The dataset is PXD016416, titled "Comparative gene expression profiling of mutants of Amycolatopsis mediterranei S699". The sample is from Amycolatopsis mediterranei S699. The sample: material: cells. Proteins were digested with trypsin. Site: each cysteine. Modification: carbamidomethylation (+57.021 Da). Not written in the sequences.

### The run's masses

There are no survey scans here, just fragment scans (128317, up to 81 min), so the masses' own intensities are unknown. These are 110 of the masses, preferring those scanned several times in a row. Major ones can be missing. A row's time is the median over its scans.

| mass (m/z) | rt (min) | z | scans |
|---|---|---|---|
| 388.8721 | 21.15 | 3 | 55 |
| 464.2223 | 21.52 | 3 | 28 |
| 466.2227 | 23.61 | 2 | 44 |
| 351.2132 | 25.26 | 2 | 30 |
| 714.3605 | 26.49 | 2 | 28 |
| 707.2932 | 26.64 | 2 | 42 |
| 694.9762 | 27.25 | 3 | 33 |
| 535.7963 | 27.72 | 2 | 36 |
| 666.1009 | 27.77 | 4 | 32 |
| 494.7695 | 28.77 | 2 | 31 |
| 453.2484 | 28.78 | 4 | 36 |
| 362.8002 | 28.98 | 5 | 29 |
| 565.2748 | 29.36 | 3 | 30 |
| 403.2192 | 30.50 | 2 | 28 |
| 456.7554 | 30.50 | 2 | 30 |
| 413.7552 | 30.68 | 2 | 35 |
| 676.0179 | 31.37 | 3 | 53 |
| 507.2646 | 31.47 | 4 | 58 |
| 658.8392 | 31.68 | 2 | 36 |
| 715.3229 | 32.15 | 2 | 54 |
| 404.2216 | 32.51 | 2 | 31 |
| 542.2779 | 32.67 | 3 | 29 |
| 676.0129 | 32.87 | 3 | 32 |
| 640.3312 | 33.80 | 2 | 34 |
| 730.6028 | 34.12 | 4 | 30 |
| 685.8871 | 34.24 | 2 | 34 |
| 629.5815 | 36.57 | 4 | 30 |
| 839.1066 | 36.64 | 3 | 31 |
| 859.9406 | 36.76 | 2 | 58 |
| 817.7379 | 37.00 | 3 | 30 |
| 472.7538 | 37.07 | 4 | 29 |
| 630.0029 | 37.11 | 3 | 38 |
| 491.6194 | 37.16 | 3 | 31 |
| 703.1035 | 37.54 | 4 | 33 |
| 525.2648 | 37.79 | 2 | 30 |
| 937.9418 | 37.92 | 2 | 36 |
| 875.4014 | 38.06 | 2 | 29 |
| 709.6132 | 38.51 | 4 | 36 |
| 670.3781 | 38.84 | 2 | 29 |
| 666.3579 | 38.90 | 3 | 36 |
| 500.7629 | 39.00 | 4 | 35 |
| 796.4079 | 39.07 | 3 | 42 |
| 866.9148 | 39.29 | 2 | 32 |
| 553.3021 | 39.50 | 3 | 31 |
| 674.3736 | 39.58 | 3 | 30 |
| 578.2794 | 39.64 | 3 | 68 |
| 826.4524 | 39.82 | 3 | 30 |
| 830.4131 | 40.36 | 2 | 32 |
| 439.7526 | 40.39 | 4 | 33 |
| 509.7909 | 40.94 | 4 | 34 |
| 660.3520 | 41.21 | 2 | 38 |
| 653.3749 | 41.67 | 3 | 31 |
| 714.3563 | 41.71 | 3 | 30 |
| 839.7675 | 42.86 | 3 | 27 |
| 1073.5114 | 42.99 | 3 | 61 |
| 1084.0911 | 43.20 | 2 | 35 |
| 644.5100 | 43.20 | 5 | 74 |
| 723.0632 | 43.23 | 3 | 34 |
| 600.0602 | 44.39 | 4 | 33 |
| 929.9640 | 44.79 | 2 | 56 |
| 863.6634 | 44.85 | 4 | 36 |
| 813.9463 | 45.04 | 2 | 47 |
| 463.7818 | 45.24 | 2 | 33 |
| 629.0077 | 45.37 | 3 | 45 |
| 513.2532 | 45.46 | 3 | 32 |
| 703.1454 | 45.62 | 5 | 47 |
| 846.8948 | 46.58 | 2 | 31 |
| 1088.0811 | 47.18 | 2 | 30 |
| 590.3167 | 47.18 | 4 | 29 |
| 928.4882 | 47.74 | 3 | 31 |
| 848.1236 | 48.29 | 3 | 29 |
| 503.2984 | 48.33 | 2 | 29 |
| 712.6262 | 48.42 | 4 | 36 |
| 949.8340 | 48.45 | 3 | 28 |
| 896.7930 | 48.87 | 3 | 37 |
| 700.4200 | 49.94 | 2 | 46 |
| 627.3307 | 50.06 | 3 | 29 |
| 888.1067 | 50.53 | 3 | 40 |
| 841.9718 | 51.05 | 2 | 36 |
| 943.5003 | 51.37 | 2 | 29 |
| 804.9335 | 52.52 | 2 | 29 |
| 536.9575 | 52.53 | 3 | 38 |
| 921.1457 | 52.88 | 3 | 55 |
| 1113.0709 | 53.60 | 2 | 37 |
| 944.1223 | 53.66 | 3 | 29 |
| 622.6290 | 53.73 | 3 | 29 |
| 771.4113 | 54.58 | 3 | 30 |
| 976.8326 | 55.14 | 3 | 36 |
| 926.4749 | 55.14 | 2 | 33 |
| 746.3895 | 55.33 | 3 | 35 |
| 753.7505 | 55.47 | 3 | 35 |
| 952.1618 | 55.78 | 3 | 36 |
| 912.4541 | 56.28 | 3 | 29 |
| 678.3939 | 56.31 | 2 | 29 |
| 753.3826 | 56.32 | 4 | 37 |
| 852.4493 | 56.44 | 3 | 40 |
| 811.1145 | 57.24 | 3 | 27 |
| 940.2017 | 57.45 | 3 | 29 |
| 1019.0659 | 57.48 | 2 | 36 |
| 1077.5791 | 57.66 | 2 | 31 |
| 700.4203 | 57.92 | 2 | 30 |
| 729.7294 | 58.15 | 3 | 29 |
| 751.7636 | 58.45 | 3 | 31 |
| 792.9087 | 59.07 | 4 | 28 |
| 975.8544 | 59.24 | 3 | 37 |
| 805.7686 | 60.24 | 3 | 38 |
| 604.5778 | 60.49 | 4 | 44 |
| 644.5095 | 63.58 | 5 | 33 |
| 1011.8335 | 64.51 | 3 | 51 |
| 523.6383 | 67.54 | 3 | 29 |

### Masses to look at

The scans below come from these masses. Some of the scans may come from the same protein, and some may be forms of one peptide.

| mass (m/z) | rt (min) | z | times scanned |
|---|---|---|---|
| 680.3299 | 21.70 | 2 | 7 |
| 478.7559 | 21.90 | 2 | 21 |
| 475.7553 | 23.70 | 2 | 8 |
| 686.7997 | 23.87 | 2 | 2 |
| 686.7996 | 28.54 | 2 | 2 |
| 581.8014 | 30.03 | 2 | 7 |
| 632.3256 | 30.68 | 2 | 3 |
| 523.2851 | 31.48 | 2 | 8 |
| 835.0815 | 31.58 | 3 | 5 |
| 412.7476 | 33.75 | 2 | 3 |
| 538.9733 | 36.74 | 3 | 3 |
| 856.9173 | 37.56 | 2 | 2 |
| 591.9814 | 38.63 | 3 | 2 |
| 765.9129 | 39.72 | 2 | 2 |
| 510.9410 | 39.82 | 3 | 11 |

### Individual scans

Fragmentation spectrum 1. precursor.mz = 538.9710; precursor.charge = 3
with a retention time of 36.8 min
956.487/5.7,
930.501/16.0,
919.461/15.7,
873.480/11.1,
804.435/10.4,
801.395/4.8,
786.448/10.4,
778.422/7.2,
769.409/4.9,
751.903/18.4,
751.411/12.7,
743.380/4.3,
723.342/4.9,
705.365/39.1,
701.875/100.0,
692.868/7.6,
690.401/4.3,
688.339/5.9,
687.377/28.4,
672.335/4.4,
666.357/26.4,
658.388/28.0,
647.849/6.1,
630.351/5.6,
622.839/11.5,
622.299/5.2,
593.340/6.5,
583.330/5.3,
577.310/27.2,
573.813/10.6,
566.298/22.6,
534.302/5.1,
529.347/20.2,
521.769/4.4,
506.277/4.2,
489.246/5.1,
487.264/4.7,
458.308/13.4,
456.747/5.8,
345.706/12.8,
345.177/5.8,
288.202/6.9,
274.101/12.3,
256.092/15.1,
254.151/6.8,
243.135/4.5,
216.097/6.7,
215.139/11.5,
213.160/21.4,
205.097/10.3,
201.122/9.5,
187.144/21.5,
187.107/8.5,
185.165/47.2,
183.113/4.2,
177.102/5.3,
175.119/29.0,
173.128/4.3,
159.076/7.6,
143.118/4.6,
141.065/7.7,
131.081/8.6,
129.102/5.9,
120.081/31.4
Ion assignments: 175.119 (y1), 534.302 (y4), 690.401 (y5), 345.706 (y5^2), 487.264 (y8^2), 566.298 (y10^2), 622.839 (y11^2), 666.357 (y12^2), 701.875 (y13^2), 751.411 (y14^2), 213.160 (b2), 956.487 (y8-17), 692.868 (y13-18^2), 185.165 (a2)
Call: LVASLSAPADRPYVR
How sure: almost certain
Source protein: Prealbumin-like fold domain-containing protein (RAM_41670, A0A9R0P5Q8)
Likely interfering peptide: FGSQEAGLLR, 2+, precursor 539.29. Ions: 205.097 (b2), 288.202 (y2), 458.308 (y4), 529.347 (y5), 658.388 (y6), 786.448 (y7), 873.480 (y8), 930.501 (y9)

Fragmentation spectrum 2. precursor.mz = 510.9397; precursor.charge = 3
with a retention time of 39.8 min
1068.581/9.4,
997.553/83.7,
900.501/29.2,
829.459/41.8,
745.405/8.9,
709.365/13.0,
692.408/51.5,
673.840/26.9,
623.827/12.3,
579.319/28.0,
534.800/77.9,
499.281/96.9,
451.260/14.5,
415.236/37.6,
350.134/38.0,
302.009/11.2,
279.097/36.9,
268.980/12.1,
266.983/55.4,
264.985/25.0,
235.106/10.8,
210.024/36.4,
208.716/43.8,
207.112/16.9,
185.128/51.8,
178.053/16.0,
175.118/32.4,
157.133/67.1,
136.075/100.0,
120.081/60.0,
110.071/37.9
Ion assignments: 175.118 (y1), 451.260 (y3), 579.319 (y4), 692.408 (y5), 829.459 (y6), 415.236 (y6^2), 900.501 (y7), 997.553 (y8), 499.281 (y8^2), 1068.581 (y9), 534.800 (y9^2), 673.840 (y11^2), 709.365 (y12^2), 185.128 (b2), 157.133 (a2), 207.112 (int(AY-28)), 235.106 (int(AY)), 279.097 (int(YD)), 350.134 (int(AYD)), 110.071 (imm(H)), 136.075 (imm(Y))
Call: IAYDAPAHLQYLR
How sure: almost certain
Source protein: Prealbumin-like fold domain-containing protein (RAM_41670, A0A9R0P5Q8)

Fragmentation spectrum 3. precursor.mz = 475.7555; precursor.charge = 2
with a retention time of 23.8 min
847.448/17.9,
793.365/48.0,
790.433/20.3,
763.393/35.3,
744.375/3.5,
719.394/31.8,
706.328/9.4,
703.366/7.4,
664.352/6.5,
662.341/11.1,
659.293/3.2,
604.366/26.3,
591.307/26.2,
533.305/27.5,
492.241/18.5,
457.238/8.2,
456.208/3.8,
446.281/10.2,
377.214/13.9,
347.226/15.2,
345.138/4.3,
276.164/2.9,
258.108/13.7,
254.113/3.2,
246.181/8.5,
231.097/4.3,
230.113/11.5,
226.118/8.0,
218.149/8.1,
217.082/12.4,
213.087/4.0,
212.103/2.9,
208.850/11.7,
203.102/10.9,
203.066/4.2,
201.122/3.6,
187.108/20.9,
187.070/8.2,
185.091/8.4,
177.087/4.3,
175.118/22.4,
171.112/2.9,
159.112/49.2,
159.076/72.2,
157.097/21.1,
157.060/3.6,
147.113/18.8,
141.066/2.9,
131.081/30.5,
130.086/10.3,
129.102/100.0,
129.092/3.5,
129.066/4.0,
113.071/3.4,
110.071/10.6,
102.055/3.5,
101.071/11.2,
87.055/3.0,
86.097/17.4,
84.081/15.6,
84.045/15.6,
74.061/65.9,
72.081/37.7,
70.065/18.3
Ion assignments: 147.113 (y1), 246.181 (y2), 347.226 (y3), 604.366 (y6), 719.394 (y7), 790.433 (y8), 847.448 (y9), 159.076 (b2), 230.113 (b3), 345.138 (b4), 129.102 (y1-18), 130.086 (y1-17), 141.066 (b2-18), 212.103 (b3-18), 74.061 (a1), 131.081 (a2), 72.081 (imm(V)), 84.081 (imm(K-17))
Call: TGADGTVTVK as its M+2 isotope
How sure: almost certain
Source protein: Prealbumin-like fold domain-containing protein (RAM_41670, A0A9R0P5Q8)

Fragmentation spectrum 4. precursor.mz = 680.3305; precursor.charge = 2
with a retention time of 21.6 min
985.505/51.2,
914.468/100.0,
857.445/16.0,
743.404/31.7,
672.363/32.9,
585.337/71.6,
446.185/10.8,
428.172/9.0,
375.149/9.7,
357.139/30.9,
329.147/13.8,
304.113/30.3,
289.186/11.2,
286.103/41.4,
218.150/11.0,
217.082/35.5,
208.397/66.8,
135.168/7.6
Ion assignments: 218.150 (y2), 289.186 (y3), 585.337 (y6), 672.363 (y7), 743.404 (y8), 857.445 (y9), 914.468 (y10), 985.505 (y11), 217.082 (b2), 304.113 (b3), 375.149 (b4), 446.185 (b5), 286.103 (b3-18), 357.139 (b4-18), 428.172 (b5-18)
Call: TDSAAGNASPQAAAK
How sure: almost certain
Source protein: Prealbumin-like fold domain-containing protein (RAM_41670, A0A9R0P5Q8)

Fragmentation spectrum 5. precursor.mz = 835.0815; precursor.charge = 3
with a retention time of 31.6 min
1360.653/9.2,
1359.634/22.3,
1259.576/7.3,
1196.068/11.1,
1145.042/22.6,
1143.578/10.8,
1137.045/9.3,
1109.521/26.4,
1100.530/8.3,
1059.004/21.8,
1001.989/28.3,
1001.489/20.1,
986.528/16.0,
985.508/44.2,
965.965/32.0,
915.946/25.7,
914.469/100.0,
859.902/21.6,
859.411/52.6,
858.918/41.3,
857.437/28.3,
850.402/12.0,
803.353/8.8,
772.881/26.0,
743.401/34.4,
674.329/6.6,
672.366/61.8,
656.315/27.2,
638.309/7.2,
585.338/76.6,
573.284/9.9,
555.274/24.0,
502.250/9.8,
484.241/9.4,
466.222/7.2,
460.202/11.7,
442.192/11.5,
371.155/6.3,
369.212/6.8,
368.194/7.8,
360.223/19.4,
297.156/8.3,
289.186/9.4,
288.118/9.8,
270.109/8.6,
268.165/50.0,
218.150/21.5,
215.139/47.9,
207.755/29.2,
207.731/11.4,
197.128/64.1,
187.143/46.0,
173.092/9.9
Relative to scan 4, this peptide measures about 1143.58 Da heavier. Recurring here: scan 4's y2, y3, y6, y7, y8, y9, y10 and y11. Shifted by that mass: that scan's b2 to 1360.653 (b14 here).
Ion assignments: 218.150 (y2), 289.186 (y3), 360.223 (y4), 585.338 (y6), 672.366 (y7), 743.401 (y8), 857.437 (y9), 914.469 (y10), 985.508 (y11), 1143.578 (y13), 1359.634 (y15), 772.881 (y17^2), 858.918 (y19^2), 965.965 (y21^2), 1001.489 (y22^2), 1059.004 (y23^2), 1109.521 (y24^2), 1145.042 (y25^2), 215.139 (b2), 502.250 (b5), 573.284 (b6), 674.329 (b7), 1360.653 (b14), 850.402 (y19-17^2), 1100.530 (y24-18^2), 197.128 (b2-18), 268.165 (b3-18), 369.212 (b4-18), 484.241 (b5-18), 555.274 (b6-18), 656.315 (b7-18), 187.143 (a2), 173.092 (int(TA)), 270.109 (int(ATD-18)), 288.118 (int(ATD)), 297.156 (int(PQA)), 368.194 (int(PQAA)), 1001.989 (y22^2 iso1)
Call: LTATDATLGDGKTDSAAGNASPQAAAK
How sure: almost certain
Source protein: Prealbumin-like fold domain-containing protein (RAM_41670, A0A9R0P5Q8)

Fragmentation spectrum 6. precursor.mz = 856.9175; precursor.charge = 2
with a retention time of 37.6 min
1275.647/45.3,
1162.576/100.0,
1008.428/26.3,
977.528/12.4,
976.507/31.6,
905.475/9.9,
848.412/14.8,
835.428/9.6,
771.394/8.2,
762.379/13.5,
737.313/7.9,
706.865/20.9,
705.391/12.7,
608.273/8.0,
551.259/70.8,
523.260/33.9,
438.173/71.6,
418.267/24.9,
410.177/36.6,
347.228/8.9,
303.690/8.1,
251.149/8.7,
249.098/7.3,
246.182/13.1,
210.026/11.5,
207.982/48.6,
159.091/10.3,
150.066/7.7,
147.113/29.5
Ion assignments: 147.113 (y1), 246.182 (y2), 347.228 (y3), 418.267 (y4), 705.391 (y6), 905.475 (y8), 976.507 (y9), 1162.576 (y11), 1275.647 (y12), 706.865 (y13^2), 438.173 (b4), 551.259 (b5), 608.273 (b6), 737.313 (b7), 1008.428 (b10), 762.379 (y14-17^2), 410.177 (a4), 523.260 (a5), 848.412 (precursor-17^2), 251.149 (int(HL)), 159.091 (imm(W))
Call: GDQHLGEAAEWTATVK
How sure: almost certain
Source protein: Prealbumin-like fold domain-containing protein (RAM_41670, A0A9R0P5Q8)

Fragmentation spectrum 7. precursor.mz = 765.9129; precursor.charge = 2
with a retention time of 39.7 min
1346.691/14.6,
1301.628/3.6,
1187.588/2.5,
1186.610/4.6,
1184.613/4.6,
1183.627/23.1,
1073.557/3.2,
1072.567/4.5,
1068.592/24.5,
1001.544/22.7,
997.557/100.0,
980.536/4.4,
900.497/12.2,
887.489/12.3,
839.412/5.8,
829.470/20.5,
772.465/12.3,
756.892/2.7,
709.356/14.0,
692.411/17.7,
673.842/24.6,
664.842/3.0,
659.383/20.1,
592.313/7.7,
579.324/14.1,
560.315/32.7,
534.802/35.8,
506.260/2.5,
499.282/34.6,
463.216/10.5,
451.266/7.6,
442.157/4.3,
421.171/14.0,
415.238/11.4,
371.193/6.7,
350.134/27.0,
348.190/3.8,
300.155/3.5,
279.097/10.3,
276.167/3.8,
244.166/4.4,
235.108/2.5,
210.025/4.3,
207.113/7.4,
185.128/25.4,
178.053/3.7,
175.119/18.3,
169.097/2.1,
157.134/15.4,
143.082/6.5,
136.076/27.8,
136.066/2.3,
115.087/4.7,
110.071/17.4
Same neutral mass as scan 2, at another charge and at about the same time. Shared peaks include that scan's y6^2, y7, y8, y8^2, y9, y9^2, y11^2 and y12^2.
Ion assignments: 175.119 (y1), 451.266 (y3), 579.324 (y4), 692.411 (y5), 829.470 (y6), 415.238 (y6^2), 900.497 (y7), 997.557 (y8), 499.282 (y8^2), 1068.592 (y9), 534.802 (y9^2), 1183.627 (y10), 592.313 (y10^2), 1346.691 (y11), 673.842 (y11^2), 709.356 (y12^2), 185.128 (b2), 348.190 (b3), 463.216 (b4), 839.412 (b8), 980.536 (y8-17), 664.842 (y11-18^2), 157.134 (a2), 756.892 (precursor-18^2), 169.097 (int(AP)), 207.113 (int(AY-28)), 235.108 (int(AY)), 279.097 (int(YD)), 350.134 (int(AYD)), 421.171 (int(AYDA)), 110.071 (imm(H)), 136.076 (imm(Y))
Call: IAYDAPAHLQYLR
How sure: highly likely
Source protein: Prealbumin-like fold domain-containing protein (RAM_41670, A0A9R0P5Q8)
Likely interfering peptide: AASDNANDLVGNLTR, 2+, precursor 765.88. Ions: 143.082 (b2), 276.167 (y2), 560.315 (y5), 659.383 (y6), 772.465 (y7), 887.489 (y8), 1072.567 (y10), 1186.610 (y11)

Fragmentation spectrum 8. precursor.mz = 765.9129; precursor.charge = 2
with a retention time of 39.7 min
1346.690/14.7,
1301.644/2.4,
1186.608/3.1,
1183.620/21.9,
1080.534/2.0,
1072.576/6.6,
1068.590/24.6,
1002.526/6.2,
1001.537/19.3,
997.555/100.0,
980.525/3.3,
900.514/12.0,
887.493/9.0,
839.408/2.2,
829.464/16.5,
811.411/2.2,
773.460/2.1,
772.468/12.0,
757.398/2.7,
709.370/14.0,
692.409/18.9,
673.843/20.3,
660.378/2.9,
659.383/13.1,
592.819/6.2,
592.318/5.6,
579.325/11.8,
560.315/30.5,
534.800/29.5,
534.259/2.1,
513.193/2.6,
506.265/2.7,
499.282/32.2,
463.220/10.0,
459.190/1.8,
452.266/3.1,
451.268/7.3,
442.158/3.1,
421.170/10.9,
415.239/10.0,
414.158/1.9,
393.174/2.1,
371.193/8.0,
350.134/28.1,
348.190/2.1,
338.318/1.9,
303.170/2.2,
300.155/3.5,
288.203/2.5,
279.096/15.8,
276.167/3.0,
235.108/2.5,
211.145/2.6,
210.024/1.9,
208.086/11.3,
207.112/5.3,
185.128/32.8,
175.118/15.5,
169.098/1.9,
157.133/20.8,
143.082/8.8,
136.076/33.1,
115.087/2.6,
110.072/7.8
Same precursor as scan 7 and at about the same time. Recurring here: that scan's y8^2, y9, y9^2, y10, y10^2, y11, y11^2 and y12^2.
Ion assignments: 175.118 (y1), 288.203 (y2), 451.268 (y3), 579.325 (y4), 692.409 (y5), 829.464 (y6), 415.239 (y6^2), 900.514 (y7), 997.555 (y8), 499.282 (y8^2), 1068.590 (y9), 534.800 (y9^2), 1183.620 (y10), 592.318 (y10^2), 1346.690 (y11), 673.843 (y11^2), 709.370 (y12^2), 185.128 (b2), 348.190 (b3), 463.220 (b4), 534.259 (b5), 839.408 (b8), 1080.534 (b10), 980.525 (y8-17), 157.133 (a2), 811.411 (a8), 757.398 (precursor-17^2), 169.098 (int(AP)), 207.112 (int(AY-28)), 235.108 (int(AY)), 279.096 (int(YD)), 350.134 (int(AYD)), 421.170 (int(AYDA)), 110.072 (imm(H)), 136.076 (imm(Y)), 592.819 (y10^2 iso1)
Call: IAYDAPAHLQYLR
How sure: highly likely
Source protein: Prealbumin-like fold domain-containing protein (RAM_41670, A0A9R0P5Q8)
Likely interfering peptide: AASDNANDLVGNLTR, 2+, precursor 765.88. Ions: 143.082 (b2), 276.167 (y2), 560.315 (y5), 659.383 (y6), 772.468 (y7), 887.493 (y8), 1001.537 (y9), 1072.576 (y10), 1301.644 (y12)

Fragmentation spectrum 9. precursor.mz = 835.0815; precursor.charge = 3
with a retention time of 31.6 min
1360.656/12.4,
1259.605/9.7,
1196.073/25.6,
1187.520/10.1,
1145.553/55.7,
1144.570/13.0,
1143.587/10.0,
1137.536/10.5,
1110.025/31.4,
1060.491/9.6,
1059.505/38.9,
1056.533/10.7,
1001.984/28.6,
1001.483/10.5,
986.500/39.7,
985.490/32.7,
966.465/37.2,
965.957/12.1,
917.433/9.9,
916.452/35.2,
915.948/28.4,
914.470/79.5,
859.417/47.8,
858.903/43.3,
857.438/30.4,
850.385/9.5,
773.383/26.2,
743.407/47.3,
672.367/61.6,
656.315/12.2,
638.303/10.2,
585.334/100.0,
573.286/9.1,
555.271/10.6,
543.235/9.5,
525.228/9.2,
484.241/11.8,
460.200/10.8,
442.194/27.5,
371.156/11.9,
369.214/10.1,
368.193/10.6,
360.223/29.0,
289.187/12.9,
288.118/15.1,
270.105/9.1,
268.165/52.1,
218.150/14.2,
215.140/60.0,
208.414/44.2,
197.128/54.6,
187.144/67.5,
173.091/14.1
Same precursor as scan 5 and at about the same time. Recurring here: that scan's y7, y8, y9, y10, y11, y13, y19^2 and y22^2.
Ion assignments: 218.150 (y2), 289.187 (y3), 360.223 (y4), 585.334 (y6), 672.367 (y7), 743.407 (y8), 857.438 (y9), 914.470 (y10), 985.490 (y11), 1056.533 (y12), 1143.587 (y13), 858.903 (y19^2), 1001.483 (y22^2), 215.140 (b2), 573.286 (b6), 1144.570 (b12), 1360.656 (b14), 916.452 (b20^2), 850.385 (y19-17^2), 197.128 (b2-18), 268.165 (b3-18), 369.214 (b4-18), 484.241 (b5-18), 555.271 (b6-18), 656.315 (b7-18), 187.144 (a2), 173.091 (int(TA)), 288.118 (int(ATD)), 368.193 (int(PQAA)), 986.500 (y11 iso1)
Call: LTATDATLGDGKTDSAAGNASPQAAAK
How sure: almost certain
Source protein: Prealbumin-like fold domain-containing protein (RAM_41670, A0A9R0P5Q8)

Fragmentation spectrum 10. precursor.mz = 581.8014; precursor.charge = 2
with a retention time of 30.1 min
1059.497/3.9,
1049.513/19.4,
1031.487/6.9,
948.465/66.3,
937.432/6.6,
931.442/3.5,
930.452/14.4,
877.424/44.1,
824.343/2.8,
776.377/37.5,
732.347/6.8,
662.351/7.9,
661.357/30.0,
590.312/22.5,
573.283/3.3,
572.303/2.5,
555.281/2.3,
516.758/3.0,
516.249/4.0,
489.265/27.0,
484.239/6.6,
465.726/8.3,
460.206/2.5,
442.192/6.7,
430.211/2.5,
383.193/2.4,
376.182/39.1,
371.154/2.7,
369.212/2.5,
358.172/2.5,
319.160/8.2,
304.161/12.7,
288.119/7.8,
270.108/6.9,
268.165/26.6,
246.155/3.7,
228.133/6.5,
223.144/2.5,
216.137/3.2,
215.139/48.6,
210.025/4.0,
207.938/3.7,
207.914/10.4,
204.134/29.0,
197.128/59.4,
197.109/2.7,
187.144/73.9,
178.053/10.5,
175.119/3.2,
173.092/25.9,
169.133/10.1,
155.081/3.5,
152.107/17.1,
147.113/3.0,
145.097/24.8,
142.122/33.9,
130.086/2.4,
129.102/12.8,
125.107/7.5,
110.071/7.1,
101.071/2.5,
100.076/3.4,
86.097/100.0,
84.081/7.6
Ion assignments: 147.113 (y1), 204.134 (y2), 319.160 (y3), 376.182 (y4), 489.265 (y5), 590.312 (y6), 661.357 (y7), 776.377 (y8), 877.424 (y9), 948.465 (y10), 1049.513 (y11), 215.139 (b2), 573.283 (b6), 129.102 (y1-18), 130.086 (y1-17), 358.172 (y4-18), 572.303 (y6-18), 430.211 (y9-18^2), 930.452 (y10-18), 931.442 (y10-17), 465.726 (y10-18^2), 1031.487 (y11-18), 516.249 (y11-18^2), 197.128 (b2-18), 268.165 (b3-18), 369.212 (b4-18), 484.239 (b5-18), 555.281 (b6-18), 187.144 (a2), 145.097 (int(TA-28)), 155.081 (int(TA-18)), 173.092 (int(TA)), 270.108 (int(ATD-18)), 288.119 (int(ATD)), 84.081 (imm(K-17)), 86.097 (imm(L/I))
Call: LTATDATLGDGK
How sure: almost certain
Source protein: Prealbumin-like fold domain-containing protein (RAM_41670, A0A9R0P5Q8)

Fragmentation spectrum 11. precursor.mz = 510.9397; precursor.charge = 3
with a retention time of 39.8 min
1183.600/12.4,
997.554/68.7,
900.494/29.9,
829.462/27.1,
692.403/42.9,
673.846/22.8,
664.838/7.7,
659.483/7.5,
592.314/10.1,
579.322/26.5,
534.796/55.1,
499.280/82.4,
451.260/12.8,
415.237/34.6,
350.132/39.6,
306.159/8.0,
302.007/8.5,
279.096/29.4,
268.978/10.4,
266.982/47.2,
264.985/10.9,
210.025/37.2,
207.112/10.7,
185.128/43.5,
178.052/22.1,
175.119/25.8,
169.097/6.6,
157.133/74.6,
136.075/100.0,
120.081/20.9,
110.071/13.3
The same precursor as scan 2 and at about the same time. Shared peaks include that scan's y5, y6, y6^2, y7, y8, y8^2, y9^2 and y11^2.
Ion assignments: 175.119 (y1), 451.260 (y3), 579.322 (y4), 692.403 (y5), 829.462 (y6), 415.237 (y6^2), 900.494 (y7), 997.554 (y8), 499.280 (y8^2), 534.796 (y9^2), 1183.600 (y10), 592.314 (y10^2), 673.846 (y11^2), 185.128 (b2), 664.838 (y11-18^2), 157.133 (a2), 169.097 (int(AP)), 279.096 (int(YD)), 350.132 (int(AYD)), 110.071 (imm(H)), 136.075 (imm(Y))
Call: IAYDAPAHLQYLR
How sure: almost certain
Source protein: Prealbumin-like fold domain-containing protein (RAM_41670, A0A9R0P5Q8)

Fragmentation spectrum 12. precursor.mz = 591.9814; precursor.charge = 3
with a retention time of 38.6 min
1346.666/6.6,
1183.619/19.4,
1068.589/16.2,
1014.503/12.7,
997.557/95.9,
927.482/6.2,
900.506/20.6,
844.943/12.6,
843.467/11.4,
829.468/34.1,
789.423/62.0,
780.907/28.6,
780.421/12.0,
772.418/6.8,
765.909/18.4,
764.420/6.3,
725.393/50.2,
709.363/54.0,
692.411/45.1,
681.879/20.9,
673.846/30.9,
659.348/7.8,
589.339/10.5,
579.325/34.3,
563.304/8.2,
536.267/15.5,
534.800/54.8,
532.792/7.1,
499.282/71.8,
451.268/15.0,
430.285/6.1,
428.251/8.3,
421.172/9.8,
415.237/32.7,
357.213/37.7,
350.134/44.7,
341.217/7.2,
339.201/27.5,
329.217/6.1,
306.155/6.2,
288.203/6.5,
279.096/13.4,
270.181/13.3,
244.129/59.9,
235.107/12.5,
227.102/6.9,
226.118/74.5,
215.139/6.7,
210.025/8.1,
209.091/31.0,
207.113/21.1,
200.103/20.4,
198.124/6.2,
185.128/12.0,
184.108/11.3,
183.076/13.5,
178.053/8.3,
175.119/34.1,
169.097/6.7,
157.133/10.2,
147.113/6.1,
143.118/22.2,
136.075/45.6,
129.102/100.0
Compared with scan 7, the neutral mass is about 243.11 Da heavier. The peaks in common include scan 7's y7, y8, y8^2, y9, y9^2, y10, y11^2 and y12^2. Shifted by that mass: that scan's b2 to 428.251 (b4 here).
Ion assignments: 175.119 (y1), 288.203 (y2), 451.268 (y3), 579.325 (y4), 692.411 (y5), 829.468 (y6), 415.237 (y6^2), 900.506 (y7), 997.557 (y8), 499.282 (y8^2), 1068.589 (y9), 534.800 (y9^2), 1183.619 (y10), 673.846 (y11^2), 709.363 (y12^2), 765.909 (y13^2), 244.129 (b2), 357.213 (b3), 428.251 (b4), 226.118 (b2-18), 227.102 (b2-17), 339.201 (b3-18), 329.217 (a3), 157.133 (int(IA-28)), 169.097 (int(AP)), 185.128 (int(IA)), 207.113 (int(AY-28)), 235.107 (int(AY)), 279.096 (int(YD)), 306.155 (int(PAH)), 350.134 (int(AYD)), 421.172 (int(AYDA)), 136.075 (imm(Y))
Call: DKIAYDAPAHLQYLR
How sure: almost certain
Source protein: Prealbumin-like fold domain-containing protein (RAM_41670, A0A9R0P5Q8)

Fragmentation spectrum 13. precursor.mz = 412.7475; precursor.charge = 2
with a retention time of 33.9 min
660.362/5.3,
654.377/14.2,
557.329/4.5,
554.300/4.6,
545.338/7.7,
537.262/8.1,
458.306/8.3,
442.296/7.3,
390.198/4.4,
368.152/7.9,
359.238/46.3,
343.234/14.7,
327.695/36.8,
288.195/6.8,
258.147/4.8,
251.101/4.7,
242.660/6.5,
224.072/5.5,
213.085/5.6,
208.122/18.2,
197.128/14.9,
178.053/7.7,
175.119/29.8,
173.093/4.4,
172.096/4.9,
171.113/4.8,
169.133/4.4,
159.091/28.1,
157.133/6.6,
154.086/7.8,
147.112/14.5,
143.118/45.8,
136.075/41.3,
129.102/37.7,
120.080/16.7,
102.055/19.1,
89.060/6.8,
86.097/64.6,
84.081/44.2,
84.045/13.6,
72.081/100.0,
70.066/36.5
Ion assignments: 147.112 (y1), 343.234 (y3), 442.296 (y4), 557.329 (y5), 654.377 (y6), 327.695 (y6^2), 171.113 (b2), 129.102 (y1-18), 660.362 (b7-18), 143.118 (a2), 169.133 (int(VP-28)), 197.128 (int(VP)), 213.085 (int(PD)), 70.066 (imm(P)), 72.081 (imm(V)), 84.081 (imm(K-17)), 86.097 (imm(L/I))
Call: GIPDVPVK
How sure: highly likely
Source protein: Prealbumin-like fold domain-containing protein (RAM_41670, A0A9R0P5Q8)

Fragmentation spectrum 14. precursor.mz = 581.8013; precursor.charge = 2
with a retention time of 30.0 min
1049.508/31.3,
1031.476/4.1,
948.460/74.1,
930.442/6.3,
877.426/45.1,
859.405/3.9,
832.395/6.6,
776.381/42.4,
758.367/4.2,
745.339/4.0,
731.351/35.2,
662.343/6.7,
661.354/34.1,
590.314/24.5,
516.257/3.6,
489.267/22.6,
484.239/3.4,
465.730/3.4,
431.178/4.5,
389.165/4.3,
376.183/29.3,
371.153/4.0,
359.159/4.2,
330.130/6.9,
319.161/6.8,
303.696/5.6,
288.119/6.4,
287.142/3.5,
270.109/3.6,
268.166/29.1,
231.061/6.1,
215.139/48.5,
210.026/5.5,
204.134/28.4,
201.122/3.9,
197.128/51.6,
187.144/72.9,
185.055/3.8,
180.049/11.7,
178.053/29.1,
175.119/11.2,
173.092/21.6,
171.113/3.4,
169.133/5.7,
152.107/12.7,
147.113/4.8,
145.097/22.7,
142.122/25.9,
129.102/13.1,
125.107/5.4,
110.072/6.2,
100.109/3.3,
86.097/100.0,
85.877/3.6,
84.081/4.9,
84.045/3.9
The same precursor as scan 10 and at about the same time. Shared peaks include that scan's y4, y5, y6, y7, y8, y9, y10 and y11.
Ion assignments: 147.113 (y1), 204.134 (y2), 319.161 (y3), 376.183 (y4), 489.267 (y5), 590.314 (y6), 661.354 (y7), 776.381 (y8), 877.426 (y9), 948.460 (y10), 1049.508 (y11), 215.139 (b2), 129.102 (y1-18), 359.159 (y4-17), 758.367 (y8-18), 465.730 (y10-18^2), 516.257 (y11-18^2), 197.128 (b2-18), 268.166 (b3-18), 484.239 (b5-18), 187.144 (a2), 145.097 (int(TA-28)), 171.113 (int(LG)), 173.092 (int(TA)), 270.109 (int(ATD-18)), 288.119 (int(ATD)), 389.165 (int(TATD)), 84.081 (imm(K-17)), 86.097 (imm(L/I))
Call: LTATDATLGDGK
How sure: almost certain
Source protein: Prealbumin-like fold domain-containing protein (RAM_41670, A0A9R0P5Q8)

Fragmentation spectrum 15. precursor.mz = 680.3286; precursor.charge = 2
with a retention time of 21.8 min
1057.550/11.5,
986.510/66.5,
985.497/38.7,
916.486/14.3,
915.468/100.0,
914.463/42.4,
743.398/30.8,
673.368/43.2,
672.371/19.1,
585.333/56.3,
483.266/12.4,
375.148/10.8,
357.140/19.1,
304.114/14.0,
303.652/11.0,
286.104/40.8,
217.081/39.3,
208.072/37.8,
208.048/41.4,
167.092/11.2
Same precursor as scan 4 and at about the same time. Shared peaks include that scan's b2, b3, b4, y6, y7, y8, y10 and y11.
Ion assignments: 585.333 (y6), 672.371 (y7), 743.398 (y8), 914.463 (y10), 985.497 (y11), 217.081 (b2), 304.114 (b3), 375.148 (b4), 286.104 (b3-18), 357.140 (b4-18)
Call: TDSAAGNASPQAAAK
How sure: almost certain
Source protein: Prealbumin-like fold domain-containing protein (RAM_41670, A0A9R0P5Q8)

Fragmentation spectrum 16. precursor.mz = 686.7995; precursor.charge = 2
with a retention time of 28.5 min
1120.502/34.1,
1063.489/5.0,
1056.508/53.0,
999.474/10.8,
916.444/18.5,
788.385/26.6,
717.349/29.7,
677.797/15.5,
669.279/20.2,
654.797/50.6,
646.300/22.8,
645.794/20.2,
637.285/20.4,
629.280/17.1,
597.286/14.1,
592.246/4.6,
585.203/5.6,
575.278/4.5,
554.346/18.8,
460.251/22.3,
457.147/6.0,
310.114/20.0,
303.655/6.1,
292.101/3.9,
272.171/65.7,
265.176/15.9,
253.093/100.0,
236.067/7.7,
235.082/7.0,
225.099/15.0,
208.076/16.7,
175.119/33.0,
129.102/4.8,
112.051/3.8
Ion assignments: 175.119 (y1), 460.251 (y4), 575.278 (y5), 717.349 (y7), 788.385 (y8), 916.444 (y9), 1063.489 (y10), 1120.502 (y11), 629.280 (y12^2), 253.093 (b2), 310.114 (b3), 457.147 (b4), 585.203 (b5), 1056.508 (y11-64), 597.286 (y12-64^2), 235.082 (b2-18), 292.101 (b3-18), 592.246 (b6-64), 225.099 (a2), 654.797 (precursor-64^2), 677.797 (precursor-18^2)
Call: DHGM(ox)QAAADAVDR
How sure: almost certain
Source protein: Prealbumin-like fold domain-containing protein (RAM_41670, A0A9R0P5Q8)

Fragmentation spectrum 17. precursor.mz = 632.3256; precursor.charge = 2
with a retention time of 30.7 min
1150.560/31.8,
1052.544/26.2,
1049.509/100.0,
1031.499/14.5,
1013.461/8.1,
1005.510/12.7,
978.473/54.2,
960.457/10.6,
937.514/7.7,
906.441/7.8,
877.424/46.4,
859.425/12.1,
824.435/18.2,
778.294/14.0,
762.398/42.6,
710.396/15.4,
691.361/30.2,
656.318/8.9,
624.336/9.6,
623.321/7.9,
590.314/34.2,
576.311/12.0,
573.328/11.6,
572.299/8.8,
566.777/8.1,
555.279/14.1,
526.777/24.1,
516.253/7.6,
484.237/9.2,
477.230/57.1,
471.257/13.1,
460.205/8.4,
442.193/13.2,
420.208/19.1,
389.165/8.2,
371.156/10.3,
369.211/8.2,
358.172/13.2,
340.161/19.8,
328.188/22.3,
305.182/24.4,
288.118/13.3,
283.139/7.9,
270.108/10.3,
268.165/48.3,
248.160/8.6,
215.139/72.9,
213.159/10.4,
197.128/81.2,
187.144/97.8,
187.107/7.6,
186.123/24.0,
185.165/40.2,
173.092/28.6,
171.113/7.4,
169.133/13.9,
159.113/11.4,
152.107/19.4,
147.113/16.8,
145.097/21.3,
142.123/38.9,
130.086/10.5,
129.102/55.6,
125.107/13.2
Relative to scan 10, the neutral mass is about 101.05 Da heavier. Recurring here: that scan's b2. Shifted by that mass: that scan's y1 to 248.160 (y2 here), y2 to 305.182 (y3 here), y3 to 420.208 (y4 here), y4 to 477.230 (y5 here), y5 to 590.314 (y6 here).
Ion assignments: 248.160 (y2), 305.182 (y3), 420.208 (y4), 477.230 (y5), 590.314 (y6), 691.361 (y7), 762.398 (y8), 877.424 (y9), 978.473 (y10), 1049.509 (y11), 1150.560 (y12), 215.139 (b2), 460.205 (y5-17), 572.299 (y6-18), 960.457 (y10-18), 1031.499 (y11-18), 516.253 (y11-18^2), 566.777 (y12-18^2), 197.128 (b2-18), 268.165 (b3-18), 369.211 (b4-18), 484.237 (b5-18), 555.279 (b6-18), 656.318 (b7-18), 187.144 (a2), 623.321 (precursor-18^2), 145.097 (int(TA-28)), 171.113 (int(LG)), 173.092 (int(TA)), 186.123 (int(GK)), 270.108 (int(ATD-18)), 288.118 (int(ATD)), 358.172 (int(GDGK)), 389.165 (int(TATD))
Call: LTATDATLGDGKT
How sure: almost certain
Source protein: Prealbumin-like fold domain-containing protein (RAM_41670, A0A9R0P5Q8)

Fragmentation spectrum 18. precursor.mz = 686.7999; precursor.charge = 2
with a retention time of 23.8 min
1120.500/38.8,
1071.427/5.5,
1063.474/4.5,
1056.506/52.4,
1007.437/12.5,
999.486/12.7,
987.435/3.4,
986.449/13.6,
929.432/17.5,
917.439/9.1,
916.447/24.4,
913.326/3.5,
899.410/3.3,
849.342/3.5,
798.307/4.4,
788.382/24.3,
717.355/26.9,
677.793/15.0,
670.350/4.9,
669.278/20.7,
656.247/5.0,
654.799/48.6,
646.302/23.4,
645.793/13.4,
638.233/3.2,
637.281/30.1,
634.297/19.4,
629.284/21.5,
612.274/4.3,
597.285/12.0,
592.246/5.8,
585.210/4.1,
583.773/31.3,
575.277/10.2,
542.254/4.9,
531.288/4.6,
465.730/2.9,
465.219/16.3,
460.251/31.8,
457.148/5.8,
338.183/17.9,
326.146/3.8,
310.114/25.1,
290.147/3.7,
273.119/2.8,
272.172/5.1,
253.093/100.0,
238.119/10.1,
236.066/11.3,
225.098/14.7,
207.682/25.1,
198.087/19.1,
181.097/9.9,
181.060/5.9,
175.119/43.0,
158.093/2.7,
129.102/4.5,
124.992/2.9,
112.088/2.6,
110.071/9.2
The same precursor as scan 16, but 5 min earlier. Shared peaks include that scan's y4, y5, y7, y8, y9, y10, y11 and y12^2.
Ion assignments: 175.119 (y1), 290.147 (y2), 460.251 (y4), 575.277 (y5), 717.355 (y7), 788.382 (y8), 916.447 (y9), 1063.474 (y10), 1120.500 (y11), 629.284 (y12^2), 253.093 (b2), 310.114 (b3), 457.148 (b4), 585.210 (b5), 656.247 (b6), 158.093 (y1-17), 273.119 (y2-17), 899.410 (y9-17), 999.486 (y10-64), 1056.506 (y11-64), 597.285 (y12-64^2), 592.246 (b6-64), 638.233 (b6-18), 849.342 (b9-64), 225.098 (a2), 654.799 (precursor-64^2), 677.793 (precursor-18^2), 110.071 (imm(H)), 112.088 (imm(R-17))
Call: DHGM(ox)QAAADAVDR
How sure: almost certain
Source protein: Prealbumin-like fold domain-containing protein (RAM_41670, A0A9R0P5Q8)

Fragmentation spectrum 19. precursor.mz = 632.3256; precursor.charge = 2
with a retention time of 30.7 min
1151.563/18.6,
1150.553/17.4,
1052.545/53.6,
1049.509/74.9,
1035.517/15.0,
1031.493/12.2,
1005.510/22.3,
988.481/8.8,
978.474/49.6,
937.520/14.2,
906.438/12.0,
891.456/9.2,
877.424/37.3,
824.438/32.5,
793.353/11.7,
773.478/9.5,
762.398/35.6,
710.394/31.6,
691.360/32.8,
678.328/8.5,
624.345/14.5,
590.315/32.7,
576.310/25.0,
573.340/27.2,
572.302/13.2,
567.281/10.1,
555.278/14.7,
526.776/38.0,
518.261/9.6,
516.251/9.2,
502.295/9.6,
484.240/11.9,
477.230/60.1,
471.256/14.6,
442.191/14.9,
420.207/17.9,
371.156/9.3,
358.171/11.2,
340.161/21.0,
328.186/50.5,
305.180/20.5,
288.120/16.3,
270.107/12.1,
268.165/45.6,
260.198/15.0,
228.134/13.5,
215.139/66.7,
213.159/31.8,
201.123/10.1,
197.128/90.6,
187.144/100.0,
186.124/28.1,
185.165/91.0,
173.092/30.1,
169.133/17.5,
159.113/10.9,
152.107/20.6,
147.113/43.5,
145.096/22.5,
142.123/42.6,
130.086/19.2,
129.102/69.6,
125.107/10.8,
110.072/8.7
Same precursor as scan 17 and at about the same time. Shared peaks include that scan's y5, y6, y7, y8, y9, y10, y11 and y12.
Ion assignments: 305.180 (y3), 420.207 (y4), 477.230 (y5), 590.315 (y6), 691.360 (y7), 762.398 (y8), 877.424 (y9), 978.474 (y10), 1049.509 (y11), 1150.553 (y12), 215.139 (b2), 572.302 (y6-18), 1031.493 (y11-18), 516.251 (y11-18^2), 197.128 (b2-18), 268.165 (b3-18), 484.240 (b5-18), 555.278 (b6-18), 187.144 (a2), 145.096 (int(TA-28)), 173.092 (int(TA)), 186.124 (int(GK)), 270.107 (int(ATD-18)), 288.120 (int(ATD)), 358.171 (int(GDGK)), 1151.563 (y12 iso1)
Call: LTATDATLGDGKT
How sure: almost certain
Source protein: Prealbumin-like fold domain-containing protein (RAM_41670, A0A9R0P5Q8)

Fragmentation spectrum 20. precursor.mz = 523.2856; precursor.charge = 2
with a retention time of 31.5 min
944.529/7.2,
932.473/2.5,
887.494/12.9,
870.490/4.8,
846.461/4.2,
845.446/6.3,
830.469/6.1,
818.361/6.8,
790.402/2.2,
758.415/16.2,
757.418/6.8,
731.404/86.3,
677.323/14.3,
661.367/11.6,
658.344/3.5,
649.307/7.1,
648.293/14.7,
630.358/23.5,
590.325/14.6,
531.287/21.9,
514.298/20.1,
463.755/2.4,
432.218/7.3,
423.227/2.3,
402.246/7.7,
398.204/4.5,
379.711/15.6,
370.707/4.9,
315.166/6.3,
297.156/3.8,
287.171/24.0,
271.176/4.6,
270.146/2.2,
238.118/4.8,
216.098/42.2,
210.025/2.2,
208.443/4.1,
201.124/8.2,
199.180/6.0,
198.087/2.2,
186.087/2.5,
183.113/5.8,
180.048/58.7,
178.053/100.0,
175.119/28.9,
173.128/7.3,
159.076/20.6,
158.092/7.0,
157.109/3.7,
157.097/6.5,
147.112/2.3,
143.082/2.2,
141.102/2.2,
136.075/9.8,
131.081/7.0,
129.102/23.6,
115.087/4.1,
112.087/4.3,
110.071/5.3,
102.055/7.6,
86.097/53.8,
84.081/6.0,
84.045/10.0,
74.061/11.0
Ion assignments: 175.119 (y1), 402.246 (y3), 531.287 (y4), 630.358 (y5), 731.404 (y6), 830.469 (y7), 887.494 (y8), 159.076 (b2), 216.098 (b3), 315.166 (b4), 157.109 (y1-18), 158.092 (y1-17), 271.176 (y2-17), 463.755 (y9-18^2), 198.087 (b3-18), 297.156 (b4-18), 398.204 (b5-18), 74.061 (a1), 131.081 (a2), 287.171 (a4), 129.102 (int(GV-28)), 157.097 (int(GV)), 84.045 (imm(E-18)), 86.097 (imm(L/I)), 102.055 (imm(E)), 112.087 (imm(R-17))
Call: TGGVTVENLR
How sure: almost certain
Source protein: Prealbumin-like fold domain-containing protein (RAM_41670, A0A9R0P5Q8)
Likely interfering peptide: LSSPATLNSR, 2+, precursor 523.28. Ions: 201.124 (b2), 590.325 (y5), 661.367 (y6), 758.415 (y7), 845.446 (y8), 932.473 (y9)

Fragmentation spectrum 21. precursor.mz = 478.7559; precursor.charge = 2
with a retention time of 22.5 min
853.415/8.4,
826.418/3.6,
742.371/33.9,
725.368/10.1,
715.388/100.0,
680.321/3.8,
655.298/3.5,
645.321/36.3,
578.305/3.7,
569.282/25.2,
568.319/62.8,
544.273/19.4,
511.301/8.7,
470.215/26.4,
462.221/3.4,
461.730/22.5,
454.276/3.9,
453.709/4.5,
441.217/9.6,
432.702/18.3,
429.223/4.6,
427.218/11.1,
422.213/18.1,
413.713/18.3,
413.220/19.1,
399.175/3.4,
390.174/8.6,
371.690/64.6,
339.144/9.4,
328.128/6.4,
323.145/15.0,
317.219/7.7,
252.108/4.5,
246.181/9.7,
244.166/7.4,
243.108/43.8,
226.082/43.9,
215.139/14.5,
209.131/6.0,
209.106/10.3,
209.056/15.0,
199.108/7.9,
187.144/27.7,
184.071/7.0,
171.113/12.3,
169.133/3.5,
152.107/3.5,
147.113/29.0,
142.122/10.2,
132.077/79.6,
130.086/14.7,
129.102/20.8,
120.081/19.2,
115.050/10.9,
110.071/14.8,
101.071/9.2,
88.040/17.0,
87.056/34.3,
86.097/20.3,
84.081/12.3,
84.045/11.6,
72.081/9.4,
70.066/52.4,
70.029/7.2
Ion assignments: 147.113 (y1), 244.166 (y2), 544.273 (y5), 645.321 (y6), 742.371 (y7), 371.690 (y7^2), 422.213 (y8^2), 215.139 (b2), 129.102 (y1-18), 130.086 (y1-17), 187.144 (a2), 70.066 (imm(P)), 84.045 (imm(Q-17)), 84.081 (imm(K-17)), 86.097 (imm(L/I)), 88.040 (imm(D)), 101.071 (imm(Q))
Call: LTPTGDQPK
How sure: almost certain
Source protein: Prealbumin-like fold domain-containing protein (RAM_41670, A0A9R0P5Q8)
Likely interfering peptide: NQFGGHAVK, 2+, precursor 479.25. Ions: 243.108 (b2), 246.181 (y2), 317.219 (y3), 390.174 (b3), 454.276 (y4), 511.301 (y5), 568.319 (y6), 715.388 (y7)

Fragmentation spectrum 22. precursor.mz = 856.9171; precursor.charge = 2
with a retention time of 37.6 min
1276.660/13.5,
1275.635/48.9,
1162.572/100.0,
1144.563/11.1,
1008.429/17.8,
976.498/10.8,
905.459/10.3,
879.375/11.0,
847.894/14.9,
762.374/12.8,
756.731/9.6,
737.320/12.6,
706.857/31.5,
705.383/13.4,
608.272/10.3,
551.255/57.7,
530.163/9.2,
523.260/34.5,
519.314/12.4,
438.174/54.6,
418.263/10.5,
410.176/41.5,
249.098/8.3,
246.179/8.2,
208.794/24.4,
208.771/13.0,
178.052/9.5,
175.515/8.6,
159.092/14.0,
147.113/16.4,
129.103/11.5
Same precursor as scan 6 and at about the same time. Shared peaks include that scan's y2, y4, y6, y8, y9, y11, y12 and y13^2.
Ion assignments: 147.113 (y1), 246.179 (y2), 418.263 (y4), 519.314 (y5), 705.383 (y6), 905.459 (y8), 976.498 (y9), 1162.572 (y11), 1275.635 (y12), 706.857 (y13^2), 438.174 (b4), 551.255 (b5), 608.272 (b6), 737.320 (b7), 879.375 (b9), 1008.429 (b10), 129.103 (y1-18), 1144.563 (y11-18), 762.374 (y14-17^2), 410.176 (a4), 523.260 (a5), 847.894 (precursor-18^2), 159.092 (imm(W))
Call: GDQHLGEAAEWTATVK
How sure: almost certain
Source protein: Prealbumin-like fold domain-containing protein (RAM_41670, A0A9R0P5Q8)

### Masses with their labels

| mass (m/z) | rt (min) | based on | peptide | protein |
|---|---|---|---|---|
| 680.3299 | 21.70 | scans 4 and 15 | TDSAAGNASPQAAAK | Prealbumin-like fold domain-containing protein (A0A9R0P5Q8) |
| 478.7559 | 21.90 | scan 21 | LTPTGDQPK | Prealbumin-like fold domain-containing protein (A0A9R0P5Q8) |
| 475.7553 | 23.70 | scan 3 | TGADGTVTVK as its M+2 isotope | Prealbumin-like fold domain-containing protein (A0A9R0P5Q8) |
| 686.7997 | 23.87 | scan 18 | DHGM(ox)QAAADAVDR | Prealbumin-like fold domain-containing protein (A0A9R0P5Q8) |
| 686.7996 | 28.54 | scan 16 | DHGM(ox)QAAADAVDR | Prealbumin-like fold domain-containing protein (A0A9R0P5Q8) |
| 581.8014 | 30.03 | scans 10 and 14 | LTATDATLGDGK | Prealbumin-like fold domain-containing protein (A0A9R0P5Q8) |
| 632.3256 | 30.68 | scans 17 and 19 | LTATDATLGDGKT | Prealbumin-like fold domain-containing protein (A0A9R0P5Q8) |
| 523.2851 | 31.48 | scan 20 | TGGVTVENLR | Prealbumin-like fold domain-containing protein (A0A9R0P5Q8) |
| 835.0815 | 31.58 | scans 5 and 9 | LTATDATLGDGKTDSAAGNASPQAAAK | Prealbumin-like fold domain-containing protein (A0A9R0P5Q8) |
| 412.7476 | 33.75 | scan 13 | GIPDVPVK | Prealbumin-like fold domain-containing protein (A0A9R0P5Q8) |
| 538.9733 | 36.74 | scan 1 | LVASLSAPADRPYVR | Prealbumin-like fold domain-containing protein (A0A9R0P5Q8) |
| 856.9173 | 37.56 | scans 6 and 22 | GDQHLGEAAEWTATVK | Prealbumin-like fold domain-containing protein (A0A9R0P5Q8) |
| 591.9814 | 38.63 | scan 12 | DKIAYDAPAHLQYLR | Prealbumin-like fold domain-containing protein (A0A9R0P5Q8) |
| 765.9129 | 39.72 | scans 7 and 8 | IAYDAPAHLQYLR | Prealbumin-like fold domain-containing protein (A0A9R0P5Q8) |
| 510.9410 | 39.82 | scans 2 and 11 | IAYDAPAHLQYLR | Prealbumin-like fold domain-containing protein (A0A9R0P5Q8) |

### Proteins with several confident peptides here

- Scans 1, 2, 3, 4, 5, 6, 7, 8, 9, 10, 11, 12, 13, 14, 15, 16, 17, 18, 19, 20, 21 and 22: 13 peptides of Prealbumin-like fold domain-containing protein (RAM_41670, A0A9R0P5Q8). These scans cover residues 149-176, 197-212, 218-252, 258-291 and 377-386 of its 486 residues.